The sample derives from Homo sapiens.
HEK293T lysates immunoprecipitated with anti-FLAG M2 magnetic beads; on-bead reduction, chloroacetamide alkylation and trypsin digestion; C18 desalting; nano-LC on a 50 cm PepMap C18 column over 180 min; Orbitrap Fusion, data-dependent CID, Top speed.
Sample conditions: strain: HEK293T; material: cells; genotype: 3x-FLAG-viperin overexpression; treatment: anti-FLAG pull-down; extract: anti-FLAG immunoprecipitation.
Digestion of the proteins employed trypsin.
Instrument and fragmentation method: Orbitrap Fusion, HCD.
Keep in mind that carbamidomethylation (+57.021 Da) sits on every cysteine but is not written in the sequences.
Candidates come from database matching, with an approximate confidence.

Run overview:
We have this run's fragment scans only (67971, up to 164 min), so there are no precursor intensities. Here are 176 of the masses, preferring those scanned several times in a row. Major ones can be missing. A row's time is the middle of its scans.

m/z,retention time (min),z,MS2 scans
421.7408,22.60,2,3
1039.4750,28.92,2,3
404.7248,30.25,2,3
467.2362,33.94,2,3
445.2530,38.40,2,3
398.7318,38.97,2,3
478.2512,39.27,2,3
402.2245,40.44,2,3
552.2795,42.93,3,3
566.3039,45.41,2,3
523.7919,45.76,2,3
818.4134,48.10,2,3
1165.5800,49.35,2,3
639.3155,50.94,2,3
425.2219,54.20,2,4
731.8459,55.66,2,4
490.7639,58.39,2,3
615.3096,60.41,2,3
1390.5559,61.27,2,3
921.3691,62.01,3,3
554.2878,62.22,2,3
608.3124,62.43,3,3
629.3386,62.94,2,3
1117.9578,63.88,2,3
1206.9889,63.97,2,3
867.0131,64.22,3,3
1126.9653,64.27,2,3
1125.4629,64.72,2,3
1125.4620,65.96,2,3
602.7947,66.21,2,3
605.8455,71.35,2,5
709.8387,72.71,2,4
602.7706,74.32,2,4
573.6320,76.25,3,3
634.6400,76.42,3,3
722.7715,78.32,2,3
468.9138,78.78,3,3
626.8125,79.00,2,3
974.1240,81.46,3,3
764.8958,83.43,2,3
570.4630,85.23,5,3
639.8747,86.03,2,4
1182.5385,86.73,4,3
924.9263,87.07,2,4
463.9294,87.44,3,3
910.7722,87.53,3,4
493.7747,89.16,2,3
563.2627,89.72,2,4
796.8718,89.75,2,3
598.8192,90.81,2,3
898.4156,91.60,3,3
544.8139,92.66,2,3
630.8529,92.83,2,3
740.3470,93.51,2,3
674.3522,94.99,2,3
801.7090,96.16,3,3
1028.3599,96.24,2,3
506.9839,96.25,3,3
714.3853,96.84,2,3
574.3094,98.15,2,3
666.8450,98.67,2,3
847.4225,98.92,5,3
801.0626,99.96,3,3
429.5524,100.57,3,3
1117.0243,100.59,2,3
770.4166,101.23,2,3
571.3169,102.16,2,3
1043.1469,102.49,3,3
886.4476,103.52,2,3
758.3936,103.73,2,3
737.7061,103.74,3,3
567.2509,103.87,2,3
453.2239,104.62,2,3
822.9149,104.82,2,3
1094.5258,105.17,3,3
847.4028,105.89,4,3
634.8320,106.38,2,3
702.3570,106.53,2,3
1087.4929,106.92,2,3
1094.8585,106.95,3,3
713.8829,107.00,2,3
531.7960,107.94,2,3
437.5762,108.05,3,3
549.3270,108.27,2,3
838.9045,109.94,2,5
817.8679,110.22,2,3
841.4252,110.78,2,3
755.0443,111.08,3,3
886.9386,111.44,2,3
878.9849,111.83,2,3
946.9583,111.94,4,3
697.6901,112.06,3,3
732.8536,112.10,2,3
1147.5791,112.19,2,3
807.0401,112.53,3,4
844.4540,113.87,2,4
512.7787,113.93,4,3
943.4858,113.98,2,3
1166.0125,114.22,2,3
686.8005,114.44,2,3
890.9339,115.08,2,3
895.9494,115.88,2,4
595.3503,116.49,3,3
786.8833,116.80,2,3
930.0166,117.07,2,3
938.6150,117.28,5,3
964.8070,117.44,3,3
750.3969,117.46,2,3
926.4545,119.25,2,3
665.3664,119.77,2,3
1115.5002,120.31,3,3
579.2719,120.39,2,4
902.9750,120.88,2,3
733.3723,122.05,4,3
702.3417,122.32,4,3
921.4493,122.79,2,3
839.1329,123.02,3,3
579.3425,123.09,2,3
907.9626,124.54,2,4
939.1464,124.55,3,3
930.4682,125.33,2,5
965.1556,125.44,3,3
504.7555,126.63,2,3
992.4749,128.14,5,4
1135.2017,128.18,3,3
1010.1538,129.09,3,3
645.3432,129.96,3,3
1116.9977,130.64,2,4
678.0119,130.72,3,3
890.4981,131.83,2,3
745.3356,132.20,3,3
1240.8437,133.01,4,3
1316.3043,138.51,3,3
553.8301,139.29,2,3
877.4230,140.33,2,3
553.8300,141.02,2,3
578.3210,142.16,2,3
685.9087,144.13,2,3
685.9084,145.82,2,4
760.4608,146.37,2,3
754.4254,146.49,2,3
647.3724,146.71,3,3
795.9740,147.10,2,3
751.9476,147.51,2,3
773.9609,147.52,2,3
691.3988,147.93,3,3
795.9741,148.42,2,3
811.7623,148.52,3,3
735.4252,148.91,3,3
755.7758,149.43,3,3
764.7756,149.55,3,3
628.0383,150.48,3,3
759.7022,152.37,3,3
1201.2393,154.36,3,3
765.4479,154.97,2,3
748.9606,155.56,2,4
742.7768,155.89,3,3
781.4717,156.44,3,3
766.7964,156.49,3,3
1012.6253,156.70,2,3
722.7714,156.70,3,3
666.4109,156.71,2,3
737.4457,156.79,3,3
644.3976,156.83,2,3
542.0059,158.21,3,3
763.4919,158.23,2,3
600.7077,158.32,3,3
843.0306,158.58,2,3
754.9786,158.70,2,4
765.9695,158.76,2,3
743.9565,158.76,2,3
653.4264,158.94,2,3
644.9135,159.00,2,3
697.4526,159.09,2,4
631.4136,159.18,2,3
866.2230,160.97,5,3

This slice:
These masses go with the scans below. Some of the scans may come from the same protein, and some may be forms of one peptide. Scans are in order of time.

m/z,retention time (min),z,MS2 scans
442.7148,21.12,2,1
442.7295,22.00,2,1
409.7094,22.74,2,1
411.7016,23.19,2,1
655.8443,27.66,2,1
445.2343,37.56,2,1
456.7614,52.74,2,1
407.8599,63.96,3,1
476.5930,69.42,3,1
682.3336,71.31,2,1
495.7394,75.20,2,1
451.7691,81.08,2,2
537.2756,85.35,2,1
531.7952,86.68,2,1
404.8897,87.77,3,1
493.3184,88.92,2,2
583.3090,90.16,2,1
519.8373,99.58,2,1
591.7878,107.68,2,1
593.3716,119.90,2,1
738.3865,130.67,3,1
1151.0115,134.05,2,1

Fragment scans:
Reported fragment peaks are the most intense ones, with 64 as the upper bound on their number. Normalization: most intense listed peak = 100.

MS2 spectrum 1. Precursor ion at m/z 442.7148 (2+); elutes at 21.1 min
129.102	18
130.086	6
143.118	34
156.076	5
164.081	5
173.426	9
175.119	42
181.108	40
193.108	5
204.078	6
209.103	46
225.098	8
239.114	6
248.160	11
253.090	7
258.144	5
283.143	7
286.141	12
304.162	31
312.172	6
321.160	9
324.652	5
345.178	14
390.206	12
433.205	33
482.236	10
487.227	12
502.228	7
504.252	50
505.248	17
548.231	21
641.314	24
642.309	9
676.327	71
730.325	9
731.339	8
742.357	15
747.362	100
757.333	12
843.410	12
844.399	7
Matched peaks: 175.12 = y1 | 181.11 = a2 | 209.10 = b2 | 304.16 = y2 | 433.21 = y3 | 548.23 = y4 | 676.33 = y5 | 747.36 = y6
Plausible peptides: {"HAKDEER": "99%"}

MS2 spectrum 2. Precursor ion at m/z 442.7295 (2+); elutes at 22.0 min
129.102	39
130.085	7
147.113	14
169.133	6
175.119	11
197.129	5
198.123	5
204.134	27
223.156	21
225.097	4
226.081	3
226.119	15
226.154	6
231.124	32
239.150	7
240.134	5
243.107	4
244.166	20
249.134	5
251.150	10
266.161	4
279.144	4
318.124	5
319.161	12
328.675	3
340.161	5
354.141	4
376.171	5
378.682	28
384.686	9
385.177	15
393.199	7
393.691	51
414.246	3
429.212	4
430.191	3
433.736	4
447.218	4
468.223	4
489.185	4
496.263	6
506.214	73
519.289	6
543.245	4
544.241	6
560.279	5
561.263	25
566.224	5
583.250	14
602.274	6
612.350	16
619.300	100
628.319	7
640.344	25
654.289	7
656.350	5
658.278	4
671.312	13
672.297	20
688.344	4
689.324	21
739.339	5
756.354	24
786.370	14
Matched peaks: 175.12 = y1 | 249.13 = b2-NH3 | 266.16 = b2 | 318.12 = y2-NH3 | 378.68 = y6^2+ | 489.19 = y4-NH3 | 506.21 = y4 | 602.27 = y5-NH3 | 619.30 = y5 | 756.35 = y6
Plausible peptides: {"KHIGNCR": "95%"}

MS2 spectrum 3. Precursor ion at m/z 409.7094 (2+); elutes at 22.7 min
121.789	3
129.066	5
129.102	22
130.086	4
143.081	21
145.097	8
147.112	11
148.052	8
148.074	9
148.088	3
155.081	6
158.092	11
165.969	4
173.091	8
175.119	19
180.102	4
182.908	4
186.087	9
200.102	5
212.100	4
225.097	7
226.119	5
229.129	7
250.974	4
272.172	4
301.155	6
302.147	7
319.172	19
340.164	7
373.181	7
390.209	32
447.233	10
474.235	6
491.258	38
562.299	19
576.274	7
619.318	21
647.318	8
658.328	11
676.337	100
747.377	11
Matched peaks: 129.07 = int(AG) | 143.08 = b2 | 145.10 = int(AT-CO) | 155.08 = int(AT-H2O) | 158.09 = y1-NH3 | 173.09 = int(AT) | 175.12 = y1 | 186.09 = int(AGG) | 200.10 = b3 | 301.16 = y7-H2O^2+ | 302.15 = y3-NH3 | 319.17 = y3 | 373.18 = y4-NH3 | 390.21 = y4 | 474.24 = y5-NH3 | 491.26 = y5 | 562.30 = y6 | 619.32 = y7 | 658.33 = y8-H2O | 676.34 = y8 | 747.38 = y9
Plausible peptides: {"AAGGATAGSR": "99%"}

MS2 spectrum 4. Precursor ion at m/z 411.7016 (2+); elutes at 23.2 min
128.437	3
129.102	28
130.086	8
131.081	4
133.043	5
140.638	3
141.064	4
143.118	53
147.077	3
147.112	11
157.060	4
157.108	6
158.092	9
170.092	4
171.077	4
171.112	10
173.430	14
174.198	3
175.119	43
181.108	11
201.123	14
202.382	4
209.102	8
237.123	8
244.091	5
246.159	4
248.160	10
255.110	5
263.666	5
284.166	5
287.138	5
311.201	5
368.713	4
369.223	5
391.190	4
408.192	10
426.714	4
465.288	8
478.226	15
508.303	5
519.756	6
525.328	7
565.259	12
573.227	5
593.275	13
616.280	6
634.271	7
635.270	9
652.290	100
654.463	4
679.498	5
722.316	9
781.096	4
Matched peaks: 143.12 = a2 | 157.11 = y1-H2O | 158.09 = y1-NH3 | 171.11 = b2 | 175.12 = y1 | 287.14 = y2-NH3 | 391.19 = y3 | 478.23 = y4 | 565.26 = y5 | 635.27 = y6-NH3 | 652.29 = y6
Plausible peptides: {"AVSSSSER": "98%"}

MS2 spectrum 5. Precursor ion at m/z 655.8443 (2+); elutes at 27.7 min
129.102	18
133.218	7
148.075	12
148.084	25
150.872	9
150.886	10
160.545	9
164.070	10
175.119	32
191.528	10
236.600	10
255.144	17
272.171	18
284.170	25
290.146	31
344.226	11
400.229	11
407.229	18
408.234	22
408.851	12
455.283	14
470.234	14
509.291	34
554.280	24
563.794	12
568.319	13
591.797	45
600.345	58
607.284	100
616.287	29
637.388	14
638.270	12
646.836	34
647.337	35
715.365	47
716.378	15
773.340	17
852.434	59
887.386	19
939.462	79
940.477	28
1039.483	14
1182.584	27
Matched peaks: 175.12 = y1 | 255.14 = b3-H2O | 272.17 = y2 | 290.15 = b6-NH3^2+ | 400.23 = y3 | 470.23 = y8^2+ | 554.28 = y10-H2O^2+ | 591.80 = y11^2+ | 600.35 = y5 | 646.84 = precursor-H2O^2+ | 647.34 = precursor-H2O^2+ isotope | 715.37 = y6 | 852.43 = y7 | 939.46 = y8 | 1182.58 = y11
Plausible peptides: {"KGSVSHDTVQPR": "99%"}

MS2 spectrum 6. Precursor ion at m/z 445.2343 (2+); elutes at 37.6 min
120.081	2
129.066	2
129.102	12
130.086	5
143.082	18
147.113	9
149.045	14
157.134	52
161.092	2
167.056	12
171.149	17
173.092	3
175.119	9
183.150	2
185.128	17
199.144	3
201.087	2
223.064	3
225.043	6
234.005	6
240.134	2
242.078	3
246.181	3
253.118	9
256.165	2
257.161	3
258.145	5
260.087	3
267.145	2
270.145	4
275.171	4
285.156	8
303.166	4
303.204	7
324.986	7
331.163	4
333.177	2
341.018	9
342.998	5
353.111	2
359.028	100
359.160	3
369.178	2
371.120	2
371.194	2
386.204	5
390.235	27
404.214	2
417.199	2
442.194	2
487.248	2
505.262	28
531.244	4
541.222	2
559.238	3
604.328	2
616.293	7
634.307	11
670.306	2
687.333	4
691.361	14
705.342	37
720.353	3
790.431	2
Matched peaks: 129.10 = y1-H2O | 130.09 = y1-NH3 | 147.11 = y1 | 157.13 = a2 | 185.13 = b2 | 242.08 = int(N[Deamidated]SG-H2O) | 246.18 = y2 | 256.17 = b3 | 260.09 = int(N[Deamidated]SG) | 303.20 = y3 | 390.24 = y4 | 487.25 = y5-H2O | 505.26 = y5 | 616.29 = y6-H2O | 634.31 = y6 | 687.33 = y7-H2O | 705.34 = y7
Plausible peptides: {"ALAEN[Deamidated]SGVK": "99%"}

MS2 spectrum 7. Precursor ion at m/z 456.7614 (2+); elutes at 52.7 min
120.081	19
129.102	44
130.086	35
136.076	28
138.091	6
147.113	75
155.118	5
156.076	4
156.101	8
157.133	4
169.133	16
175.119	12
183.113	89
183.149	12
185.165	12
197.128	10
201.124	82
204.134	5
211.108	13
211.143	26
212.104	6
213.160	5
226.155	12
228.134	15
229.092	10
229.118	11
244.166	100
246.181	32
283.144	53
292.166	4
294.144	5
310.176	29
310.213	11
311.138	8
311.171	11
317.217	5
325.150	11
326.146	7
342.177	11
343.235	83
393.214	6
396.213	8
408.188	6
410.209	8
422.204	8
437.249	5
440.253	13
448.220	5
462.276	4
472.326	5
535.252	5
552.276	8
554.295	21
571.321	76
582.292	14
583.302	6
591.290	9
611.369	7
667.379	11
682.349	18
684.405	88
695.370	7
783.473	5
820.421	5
Matched peaks: 129.10 = y1-H2O | 130.09 = y1-NH3 | 147.11 = y1 | 169.13 = int(PV-CO) | 185.17 = int(VL-CO) | 197.13 = int(PV) | 201.12 = a2 | 211.11 = b2-H2O | 212.10 = int(NP) | 213.16 = int(VL) | 228.13 = int(LN) | 229.09 = int(NN) | 229.12 = b2 | 246.18 = y2 | 311.17 = int(NPV) | 326.15 = int(NNP) | 342.18 = int(LNN) | 343.24 = y3 | 440.25 = y4-NH3 | 552.28 = b5-H2O | 554.30 = y5-NH3 | 571.32 = y5 | 667.38 = y6-NH3 | 684.41 = y6 | 783.47 = y7
Plausible peptides: {"EVLNNPVK": "99%"}

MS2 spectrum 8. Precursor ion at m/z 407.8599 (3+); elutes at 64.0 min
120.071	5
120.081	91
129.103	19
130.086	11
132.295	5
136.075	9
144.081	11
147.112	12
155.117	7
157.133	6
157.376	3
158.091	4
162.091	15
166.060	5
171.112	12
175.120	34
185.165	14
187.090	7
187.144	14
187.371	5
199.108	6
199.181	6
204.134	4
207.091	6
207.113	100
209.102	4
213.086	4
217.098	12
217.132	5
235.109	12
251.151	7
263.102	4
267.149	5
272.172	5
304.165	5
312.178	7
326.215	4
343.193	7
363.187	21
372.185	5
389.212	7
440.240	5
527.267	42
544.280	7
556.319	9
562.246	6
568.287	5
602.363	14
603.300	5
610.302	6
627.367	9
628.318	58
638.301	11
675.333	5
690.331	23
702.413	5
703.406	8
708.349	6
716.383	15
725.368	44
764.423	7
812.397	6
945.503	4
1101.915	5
Matched peaks: 120.08 = imm(F) | 158.09 = y1-NH3 | 171.11 = int(PT-CO) | 175.12 = y1 | 199.11 = int(PT) | 207.11 = a2 | 213.09 = int(DP) | 217.10 = b2-H2O | 235.11 = b2 | 263.10 = int(FD) | 312.18 = y2 | 363.19 = y6^2+ | 440.24 = y3 | 527.27 = y4 | 610.30 = y5-H2O | 628.32 = y5 | 708.35 = y6-NH3 | 725.37 = y6
Plausible peptides: {"SFFDPTSQHR": "99%"}

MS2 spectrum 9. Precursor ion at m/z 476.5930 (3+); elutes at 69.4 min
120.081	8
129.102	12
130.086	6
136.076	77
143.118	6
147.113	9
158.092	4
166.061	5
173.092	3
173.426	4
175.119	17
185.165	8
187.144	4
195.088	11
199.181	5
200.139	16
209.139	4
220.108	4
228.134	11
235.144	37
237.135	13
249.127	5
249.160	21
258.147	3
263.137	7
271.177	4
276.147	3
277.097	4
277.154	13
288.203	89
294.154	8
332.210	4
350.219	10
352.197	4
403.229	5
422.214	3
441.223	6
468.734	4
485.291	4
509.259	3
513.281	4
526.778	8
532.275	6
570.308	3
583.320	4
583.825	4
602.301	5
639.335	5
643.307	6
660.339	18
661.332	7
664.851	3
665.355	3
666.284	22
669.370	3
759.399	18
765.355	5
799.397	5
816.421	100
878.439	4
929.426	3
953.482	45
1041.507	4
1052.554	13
Matched peaks: 136.08 = imm(Y) | 158.09 = y1-NH3 | 175.12 = y1 | 195.09 = int(HG) | 200.14 = int(VQ-CO) | 209.14 = int(VH-CO) | 228.13 = int(VQ) | 235.14 = a2 | 237.14 = int(VH) | 249.16 = int(YI-CO) | 263.14 = b2 | 271.18 = y2-NH3 | 277.15 = int(YI) | 288.20 = y2 | 294.15 = int(VHG) | 350.22 = int(IVH) | 403.23 = y3 | 422.21 = int(HGVQ) | 468.73 = y8-NH3^2+ | 513.28 = b9^2+ | 526.78 = y9^2+ | 532.28 = y4 | 583.32 = y10^2+ | 583.83 = y10^2+ isotope | 643.31 = y5-NH3 | 660.34 = y5 | 664.85 = y11^2+ | 665.36 = y11^2+ isotope | 669.37 = b6 | 759.40 = y6 | 799.40 = y7-NH3 | 816.42 = y7 | 953.48 = y8 | 1052.55 = y9
Plausible peptides: {"VYIVHGVQEDLR": "99%"}

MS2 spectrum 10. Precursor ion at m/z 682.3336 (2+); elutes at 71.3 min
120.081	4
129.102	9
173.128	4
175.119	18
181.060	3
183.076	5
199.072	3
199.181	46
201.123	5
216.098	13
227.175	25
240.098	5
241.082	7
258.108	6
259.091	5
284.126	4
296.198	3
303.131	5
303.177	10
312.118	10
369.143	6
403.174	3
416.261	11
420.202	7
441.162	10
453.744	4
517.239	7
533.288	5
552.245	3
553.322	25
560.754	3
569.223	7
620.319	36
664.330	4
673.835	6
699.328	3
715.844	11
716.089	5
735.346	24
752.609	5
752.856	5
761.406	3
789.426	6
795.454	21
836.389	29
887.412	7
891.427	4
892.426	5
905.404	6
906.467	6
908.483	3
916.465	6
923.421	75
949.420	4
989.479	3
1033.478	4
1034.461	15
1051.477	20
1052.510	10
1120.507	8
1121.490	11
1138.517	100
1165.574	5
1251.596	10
Matched peaks: 175.12 = y1 | 183.08 = b2 | 284.13 = a3 | 303.18 = y2 | 312.12 = b3 | 416.26 = y3 | 441.16 = b4 | 453.74 = y7-NH3^2+ | 553.32 = y4 | 569.22 = b5 | 795.45 = y6 | 906.47 = y7-NH3
Plausible peptides: {"[Gln->pyro-Glu]-QAEEQIEHLQR": "99%"}
Probably co-isolated: ILSQSTDSLNMR (2+, m/z 682.85): 227.18 = b2 | 420.20 = y3 | 533.29 = y4 | 620.32 = y5 | 735.35 = y6 | 836.39 = y7 | 923.42 = y8 | 1051.48 = y9 | 1138.52 = y10 | 1251.60 = y11

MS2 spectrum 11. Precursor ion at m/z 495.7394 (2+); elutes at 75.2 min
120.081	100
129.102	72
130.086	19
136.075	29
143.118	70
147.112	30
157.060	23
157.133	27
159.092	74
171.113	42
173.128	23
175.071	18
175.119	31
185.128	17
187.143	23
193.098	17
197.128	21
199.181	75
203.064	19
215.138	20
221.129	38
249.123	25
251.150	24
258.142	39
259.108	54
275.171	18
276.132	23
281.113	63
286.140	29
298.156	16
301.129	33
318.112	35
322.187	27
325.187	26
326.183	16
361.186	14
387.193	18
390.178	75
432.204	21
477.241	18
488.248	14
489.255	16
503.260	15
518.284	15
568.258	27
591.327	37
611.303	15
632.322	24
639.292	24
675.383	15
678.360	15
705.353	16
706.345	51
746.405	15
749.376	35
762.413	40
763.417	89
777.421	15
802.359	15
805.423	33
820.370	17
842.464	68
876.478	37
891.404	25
Matched peaks: 136.08 = imm(Y) | 143.12 = a2 | 171.11 = b2 | 258.14 = a3 | 286.14 = b3 | 390.18 = y3 | 503.26 = y4 | 802.36 = y7-H2O | 820.37 = y7 | 891.40 = y8
Plausible peptides: {"VADMALHYA": "75%"}

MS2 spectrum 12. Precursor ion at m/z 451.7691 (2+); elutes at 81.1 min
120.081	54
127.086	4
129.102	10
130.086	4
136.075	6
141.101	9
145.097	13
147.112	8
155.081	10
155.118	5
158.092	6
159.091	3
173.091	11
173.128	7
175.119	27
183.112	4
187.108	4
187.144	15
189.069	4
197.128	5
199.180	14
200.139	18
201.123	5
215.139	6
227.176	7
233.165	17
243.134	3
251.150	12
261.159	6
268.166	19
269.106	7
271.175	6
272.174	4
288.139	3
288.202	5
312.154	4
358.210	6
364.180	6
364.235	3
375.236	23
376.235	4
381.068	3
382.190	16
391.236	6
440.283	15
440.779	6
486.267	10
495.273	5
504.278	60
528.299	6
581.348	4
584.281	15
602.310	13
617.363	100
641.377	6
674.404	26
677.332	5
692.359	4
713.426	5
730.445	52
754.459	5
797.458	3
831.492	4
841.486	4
Matched peaks: 145.10 = a2 | 155.08 = b2-H2O | 158.09 = y1-NH3 | 173.09 = b2 | 173.13 = int(SI-CO) | 175.12 = y1 | 183.11 = int(SI-H2O) | 187.14 = int(TL-CO) | 197.13 = int(TL-H2O) | 199.18 = int(LL-CO) | 201.12 = int(SI) | 215.14 = int(TL) | 227.18 = int(LL) | 243.13 = int(LE) | 268.17 = b3-H2O | 271.18 = y2-NH3 | 288.20 = y2 | 358.21 = y3-NH3 | 375.24 = y3 | 486.27 = y4-H2O | 504.28 = y4 | 528.30 = b5 | 617.36 = y5 | 713.43 = y6-NH3 | 730.45 = y6 | 831.49 = y7
Plausible peptides: {"ATLLESIR": "99%"}

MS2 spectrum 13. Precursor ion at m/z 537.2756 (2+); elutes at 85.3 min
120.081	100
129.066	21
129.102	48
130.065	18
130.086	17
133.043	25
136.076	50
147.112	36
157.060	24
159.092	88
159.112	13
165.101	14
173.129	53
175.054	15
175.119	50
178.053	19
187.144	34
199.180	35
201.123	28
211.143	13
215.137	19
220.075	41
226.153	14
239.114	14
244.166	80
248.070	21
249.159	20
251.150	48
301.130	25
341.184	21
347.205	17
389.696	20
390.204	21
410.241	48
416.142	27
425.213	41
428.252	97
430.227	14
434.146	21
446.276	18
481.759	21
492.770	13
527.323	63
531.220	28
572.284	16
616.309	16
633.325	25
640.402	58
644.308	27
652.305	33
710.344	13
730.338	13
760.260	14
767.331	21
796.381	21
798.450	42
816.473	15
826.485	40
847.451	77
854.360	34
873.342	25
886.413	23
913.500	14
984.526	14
Matched peaks: 129.10 = y1-H2O | 130.09 = y1-NH3 | 133.04 = a1 | 147.11 = y1 | 159.09 = imm(W) | 220.08 = a2 | 226.15 = y2-H2O | 244.17 = y2 | 248.07 = b2 | 410.24 = y4-H2O | 416.14 = b3-H2O | 428.25 = y4 | 434.15 = b3 | 527.32 = y5 | 640.40 = y6 | 826.49 = y7 | 913.50 = y8
Plausible peptides: {"CSWLVPSPK": "99%"}

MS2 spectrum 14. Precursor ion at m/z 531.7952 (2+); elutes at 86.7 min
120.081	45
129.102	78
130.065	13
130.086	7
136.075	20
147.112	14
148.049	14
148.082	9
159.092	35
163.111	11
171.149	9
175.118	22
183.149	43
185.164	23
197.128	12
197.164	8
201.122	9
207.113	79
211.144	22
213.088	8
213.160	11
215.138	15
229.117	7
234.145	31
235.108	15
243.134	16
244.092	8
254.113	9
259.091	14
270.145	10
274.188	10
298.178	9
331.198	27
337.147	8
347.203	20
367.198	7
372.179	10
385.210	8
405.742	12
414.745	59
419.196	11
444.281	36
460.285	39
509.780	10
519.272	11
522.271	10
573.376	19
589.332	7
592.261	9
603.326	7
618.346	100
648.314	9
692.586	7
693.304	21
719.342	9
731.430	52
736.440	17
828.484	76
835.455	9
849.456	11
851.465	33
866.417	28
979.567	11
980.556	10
Matched peaks: 120.08 = imm(F) | 129.10 = y1-H2O | 130.09 = y1-NH3 | 147.11 = y1 | 207.11 = a2 | 234.15 = y2 | 235.11 = b2 | 298.18 = int(PLS) | 385.21 = int(PLSS) | 405.74 = y8-H2O^2+ | 414.75 = y8^2+ | 444.28 = y4 | 618.35 = y6 | 731.43 = y7 | 828.48 = y8
Plausible peptides: {"SFPLSSPISK": "99%"}

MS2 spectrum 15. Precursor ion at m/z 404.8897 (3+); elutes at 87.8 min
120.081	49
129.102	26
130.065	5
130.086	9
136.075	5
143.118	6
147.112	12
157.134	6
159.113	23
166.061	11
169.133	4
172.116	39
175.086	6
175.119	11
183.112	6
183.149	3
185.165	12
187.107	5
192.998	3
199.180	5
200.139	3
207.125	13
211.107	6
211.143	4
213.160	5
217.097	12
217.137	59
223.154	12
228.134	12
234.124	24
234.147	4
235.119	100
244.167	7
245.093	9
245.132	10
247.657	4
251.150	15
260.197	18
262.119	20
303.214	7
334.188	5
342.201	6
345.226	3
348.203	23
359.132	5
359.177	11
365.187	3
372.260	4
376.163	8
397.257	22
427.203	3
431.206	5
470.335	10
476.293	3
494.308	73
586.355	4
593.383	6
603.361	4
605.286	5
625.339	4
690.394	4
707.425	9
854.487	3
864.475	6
Matched peaks: 120.08 = imm(F) | 129.10 = y1-H2O | 130.09 = y1-NH3 | 147.11 = y1 | 217.14 = a2 | 245.13 = b2 | 247.66 = y4^2+ | 260.20 = y2 | 334.19 = int(VPH) | 348.20 = int(PHI) | 359.18 = b3 | 376.16 = int(NFN) | 397.26 = y3 | 494.31 = y4 | 593.38 = y5 | 690.39 = y6-NH3 | 707.43 = y6 | 854.49 = y7
Plausible peptides: {"MLNFNVPHIK": "99%"}

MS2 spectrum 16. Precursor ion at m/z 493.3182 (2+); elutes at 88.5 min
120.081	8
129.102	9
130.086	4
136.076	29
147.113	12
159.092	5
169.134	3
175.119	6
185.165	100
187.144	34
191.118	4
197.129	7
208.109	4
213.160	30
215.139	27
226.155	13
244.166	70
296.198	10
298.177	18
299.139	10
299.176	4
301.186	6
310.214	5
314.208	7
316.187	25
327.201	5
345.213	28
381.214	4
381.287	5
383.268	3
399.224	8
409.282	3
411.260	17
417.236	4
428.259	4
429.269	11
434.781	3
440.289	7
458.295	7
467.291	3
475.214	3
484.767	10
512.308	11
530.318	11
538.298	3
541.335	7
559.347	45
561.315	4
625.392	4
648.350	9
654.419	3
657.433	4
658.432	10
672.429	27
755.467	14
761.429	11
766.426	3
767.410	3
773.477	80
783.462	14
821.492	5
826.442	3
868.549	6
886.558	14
Matched peaks: 129.10 = y1-H2O | 130.09 = y1-NH3 | 147.11 = y1 | 383.27 = b4 | 512.31 = b5 | 625.39 = b6
Plausible peptides: {"AVVLELTLK": "45%"}

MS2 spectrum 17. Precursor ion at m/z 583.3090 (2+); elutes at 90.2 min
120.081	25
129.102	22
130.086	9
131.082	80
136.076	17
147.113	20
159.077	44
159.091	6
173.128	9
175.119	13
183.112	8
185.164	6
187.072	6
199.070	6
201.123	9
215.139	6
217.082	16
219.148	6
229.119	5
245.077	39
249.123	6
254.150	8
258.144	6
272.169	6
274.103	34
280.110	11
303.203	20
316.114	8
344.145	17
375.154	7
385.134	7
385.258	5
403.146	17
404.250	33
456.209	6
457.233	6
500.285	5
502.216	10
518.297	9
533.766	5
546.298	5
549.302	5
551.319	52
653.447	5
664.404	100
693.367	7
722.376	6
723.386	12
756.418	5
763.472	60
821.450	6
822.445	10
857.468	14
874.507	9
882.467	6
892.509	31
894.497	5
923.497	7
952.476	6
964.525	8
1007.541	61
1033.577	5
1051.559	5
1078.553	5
Matched peaks: 120.08 = imm(F) | 129.10 = y1-H2O | 130.09 = y1-NH3 | 131.08 = a2 | 147.11 = y1 | 159.08 = b2 | 187.07 = int(AD) | 201.12 = int(EV-CO) | 217.08 = int(DE-CO) | 229.12 = int(EV) | 245.08 = int(DE) | 249.12 = int(FT) | 258.14 = int(TGV) | 274.10 = b3 | 303.20 = y3 | 316.11 = int(ADE) | 344.15 = int(DEV) | 375.15 = a4 | 385.13 = b4-H2O | 403.15 = b4 | 404.25 = y4 | 457.23 = int(DEVL) | 502.22 = b5 | 551.32 = y5 | 664.40 = y6 | 763.47 = y7 | 874.51 = y8-H2O | 892.51 = y8 | 1007.54 = y9
Plausible peptides: {"SADEVLFTGVK": "99%"}

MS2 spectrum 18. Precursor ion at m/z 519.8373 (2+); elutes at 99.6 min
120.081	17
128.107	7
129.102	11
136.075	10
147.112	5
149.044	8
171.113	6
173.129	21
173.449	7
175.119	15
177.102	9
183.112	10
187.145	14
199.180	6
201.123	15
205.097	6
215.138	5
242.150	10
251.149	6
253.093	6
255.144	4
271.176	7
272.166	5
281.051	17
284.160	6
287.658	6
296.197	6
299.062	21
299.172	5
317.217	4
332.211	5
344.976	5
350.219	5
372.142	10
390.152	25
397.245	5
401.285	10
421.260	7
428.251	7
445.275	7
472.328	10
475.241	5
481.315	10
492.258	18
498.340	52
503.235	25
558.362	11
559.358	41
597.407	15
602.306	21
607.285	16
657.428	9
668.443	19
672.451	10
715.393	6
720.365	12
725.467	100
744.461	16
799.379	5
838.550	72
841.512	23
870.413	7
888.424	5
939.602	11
Matched peaks: 171.11 = int(LG) | 173.13 = a2 | 175.12 = y1 | 183.11 = b2-H2O | 187.15 = int(TL-CO) | 201.12 = b2 | 215.14 = int(TL) | 242.15 = int(LGA) | 271.18 = y2-NH3 | 296.20 = b3-H2O | 401.29 = y3 | 481.32 = y4-NH3 | 498.34 = y4 | 597.41 = y5 | 668.44 = y6 | 725.47 = y7 | 838.55 = y8 | 939.60 = y9
Plausible peptides: {"VTLGAVPIIR": "99%"}

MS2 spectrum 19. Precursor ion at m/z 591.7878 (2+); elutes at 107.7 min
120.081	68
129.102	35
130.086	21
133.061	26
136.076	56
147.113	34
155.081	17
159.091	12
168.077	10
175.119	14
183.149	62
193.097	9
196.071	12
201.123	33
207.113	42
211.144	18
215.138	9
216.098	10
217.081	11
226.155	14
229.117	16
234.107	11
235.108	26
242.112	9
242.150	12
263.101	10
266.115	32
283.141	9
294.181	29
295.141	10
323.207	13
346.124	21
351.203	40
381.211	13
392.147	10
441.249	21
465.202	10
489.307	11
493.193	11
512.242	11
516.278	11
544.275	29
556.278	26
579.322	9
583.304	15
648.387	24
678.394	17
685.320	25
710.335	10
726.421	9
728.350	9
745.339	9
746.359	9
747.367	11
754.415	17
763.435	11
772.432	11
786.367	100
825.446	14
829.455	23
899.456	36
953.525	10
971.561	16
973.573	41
Matched peaks: 120.08 = imm(F) | 129.10 = y1-H2O | 130.09 = y1-NH3 | 147.11 = y1 | 266.12 = b3-H2O | 294.18 = y2 | 346.12 = int(TED) | 392.15 = int(EDF) | 441.25 = y3 | 493.19 = int(TEDF) | 556.28 = y4 | 685.32 = y5 | 786.37 = y6 | 899.46 = y7
Plausible peptides: {"EGPITEDFFK": "99%"}

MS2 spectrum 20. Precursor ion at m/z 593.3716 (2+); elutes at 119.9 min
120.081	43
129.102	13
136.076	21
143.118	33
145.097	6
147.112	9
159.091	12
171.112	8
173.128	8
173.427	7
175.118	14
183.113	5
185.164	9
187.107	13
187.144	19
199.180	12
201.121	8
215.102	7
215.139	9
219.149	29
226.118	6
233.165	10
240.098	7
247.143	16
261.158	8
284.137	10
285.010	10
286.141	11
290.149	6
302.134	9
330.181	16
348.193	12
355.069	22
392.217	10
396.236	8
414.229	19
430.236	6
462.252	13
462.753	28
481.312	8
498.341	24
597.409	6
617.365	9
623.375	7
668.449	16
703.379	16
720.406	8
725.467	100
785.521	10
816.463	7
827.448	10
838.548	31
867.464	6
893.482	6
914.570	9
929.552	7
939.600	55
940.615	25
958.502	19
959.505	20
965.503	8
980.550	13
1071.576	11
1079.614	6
Relative to scan 18, the neutral mass is about 147.07 Da heavier. Recurring here: that scan's y1, y4, y5, y6, y7, y8 and y9. Shifted by that mass: scan 18's b2 to 348.19 (b3 here).
Matched peaks: 120.08 = imm(F) | 175.12 = y1 | 219.15 = a2 | 247.14 = b2 | 330.18 = b3-H2O | 348.19 = b3 | 481.31 = y4-NH3 | 498.34 = y4 | 597.41 = y5 | 668.45 = y6 | 725.47 = y7 | 838.55 = y8 | 939.60 = y9
Plausible peptides: {"FVTLGAVPIIR": "99%"}

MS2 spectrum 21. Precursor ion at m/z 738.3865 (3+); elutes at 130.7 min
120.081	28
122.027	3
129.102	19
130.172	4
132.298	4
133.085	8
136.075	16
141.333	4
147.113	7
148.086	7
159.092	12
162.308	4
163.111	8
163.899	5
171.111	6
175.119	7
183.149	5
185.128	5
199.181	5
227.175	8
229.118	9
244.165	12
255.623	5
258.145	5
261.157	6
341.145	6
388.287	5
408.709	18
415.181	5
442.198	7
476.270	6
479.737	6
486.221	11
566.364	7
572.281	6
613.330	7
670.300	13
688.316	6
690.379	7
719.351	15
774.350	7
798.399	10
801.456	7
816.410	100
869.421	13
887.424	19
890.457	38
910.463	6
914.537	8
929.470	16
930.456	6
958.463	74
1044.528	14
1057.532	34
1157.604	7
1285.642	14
Matched peaks: none
Plausible peptides: no reliable match

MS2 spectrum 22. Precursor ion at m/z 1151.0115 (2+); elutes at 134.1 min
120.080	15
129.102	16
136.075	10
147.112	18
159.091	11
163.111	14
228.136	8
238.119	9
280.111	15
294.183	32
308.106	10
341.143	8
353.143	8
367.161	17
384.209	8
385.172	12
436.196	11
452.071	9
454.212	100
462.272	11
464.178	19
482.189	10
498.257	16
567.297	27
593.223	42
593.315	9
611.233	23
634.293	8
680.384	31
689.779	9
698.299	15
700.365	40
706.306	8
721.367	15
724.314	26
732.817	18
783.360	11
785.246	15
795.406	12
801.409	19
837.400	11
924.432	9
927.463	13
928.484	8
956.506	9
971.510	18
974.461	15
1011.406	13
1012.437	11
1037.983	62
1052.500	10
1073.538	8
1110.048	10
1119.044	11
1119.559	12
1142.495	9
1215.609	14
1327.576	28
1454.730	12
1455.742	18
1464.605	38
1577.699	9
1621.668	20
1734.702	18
Matched peaks: 120.08 = imm(F) | 129.10 = y1-H2O | 147.11 = y1 | 280.11 = int(CF-CO) | 294.18 = y2 | 308.11 = int(CF) | 385.17 = int(PGTE) | 454.21 = y3 | 464.18 = b5-H2O | 482.19 = b5 | 498.26 = int(PGTEL) | 567.30 = y4 | 593.22 = b6-H2O | 611.23 = b6 | 680.38 = y5 | 706.31 = b7-H2O | 724.31 = b7 | 732.82 = y11^2+ | 795.41 = y6 | 837.40 = b8 | 974.46 = b9 | 1037.98 = y17^2+ | 1142.50 = precursor-NH3^2+ | 1327.58 = y10 | 1464.61 = y11 | 1577.70 = y12 | 1621.67 = b14 | 1734.70 = b15
Plausible peptides: {"[Gln->pyro-Glu]-QDPGTELLHCENEDLICFK": "99%"}
Probably co-isolated: GAMPPAPVPAGTPAPPGPATMMPDGTLGLTPPTTER (3+, m/z 1151.24): 700.37 = y6 | 721.37 = b8 | 801.41 = y7 | 971.51 = y9

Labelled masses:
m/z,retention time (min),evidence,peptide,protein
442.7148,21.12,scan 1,HAKDEER,CWC25
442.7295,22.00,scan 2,KHIGNCR,HINT3
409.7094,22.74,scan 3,AAGGATAGSR,MTMR1
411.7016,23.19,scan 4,AVSSSSER,MTMR1
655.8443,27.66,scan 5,KGSVSHDTVQPR,REPS1
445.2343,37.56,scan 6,ALAEN[Deamidated]SGVK,CCT8
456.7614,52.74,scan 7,EVLNNPVK,CWC25
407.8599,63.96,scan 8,SFFDPTSQHR,ZC3HC1
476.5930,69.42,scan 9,VYIVHGVQEDLR,EXOSC7
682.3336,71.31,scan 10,[Gln->pyro-Glu]-QAEEQIEHLQR,RNF40
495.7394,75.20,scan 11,VADMALHYA (uncertain),"CCT8, if the peptide is right"
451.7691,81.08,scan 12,ATLLESIR,WASH2P (or a close relative)
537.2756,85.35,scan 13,CSWLVPSPK,HSDL1
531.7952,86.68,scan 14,SFPLSSPISK,MDN1
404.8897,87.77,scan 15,MLNFNVPHIK,SCFD1
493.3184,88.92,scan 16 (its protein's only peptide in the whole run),AVVLELTLK (only a guess),"BHLHE40 (or a close relative), if the peptide is right (rests on one peptide)"
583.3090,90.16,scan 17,SADEVLFTGVK,SNX5
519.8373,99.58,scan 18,VTLGAVPIIR,SCFD1
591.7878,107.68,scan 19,EGPITEDFFK,COG6
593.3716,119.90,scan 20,FVTLGAVPIIR,SCFD1
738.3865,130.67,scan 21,unassigned,-
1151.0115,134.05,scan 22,[Gln->pyro-Glu]-QDPGTELLHCENEDLICFK,HINT3

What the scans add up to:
- Scans 1 and 7: 2 peptides of Pre-mRNA-splicing factor CWC25 homolog (CWC25, Q9NXE8). These scans cover residues 152-159 and 366-372 of its 425 residues.
- Scans 2 and 22: 2 peptides of Adenosine 5'-monophosphoramidase HINT3 (HINT3, Q9NQE9). These scans cover residues 57-75 and 91-97 of its 182 residues.
- Scans 3 and 4: 2 peptides of Phosphatidylinositol-3-phosphate phosphatase MTMR1 (MTMR1, Q13613). These scans cover residues 31-40 and 643-650 of its 665 residues.
- Scans 15, 18 and 20: 3 peptides of Sec1 family domain-containing protein 1 (SCFD1, Q8WVM8). These scans cover residues 26-35 and 201-211 of its 642 residues.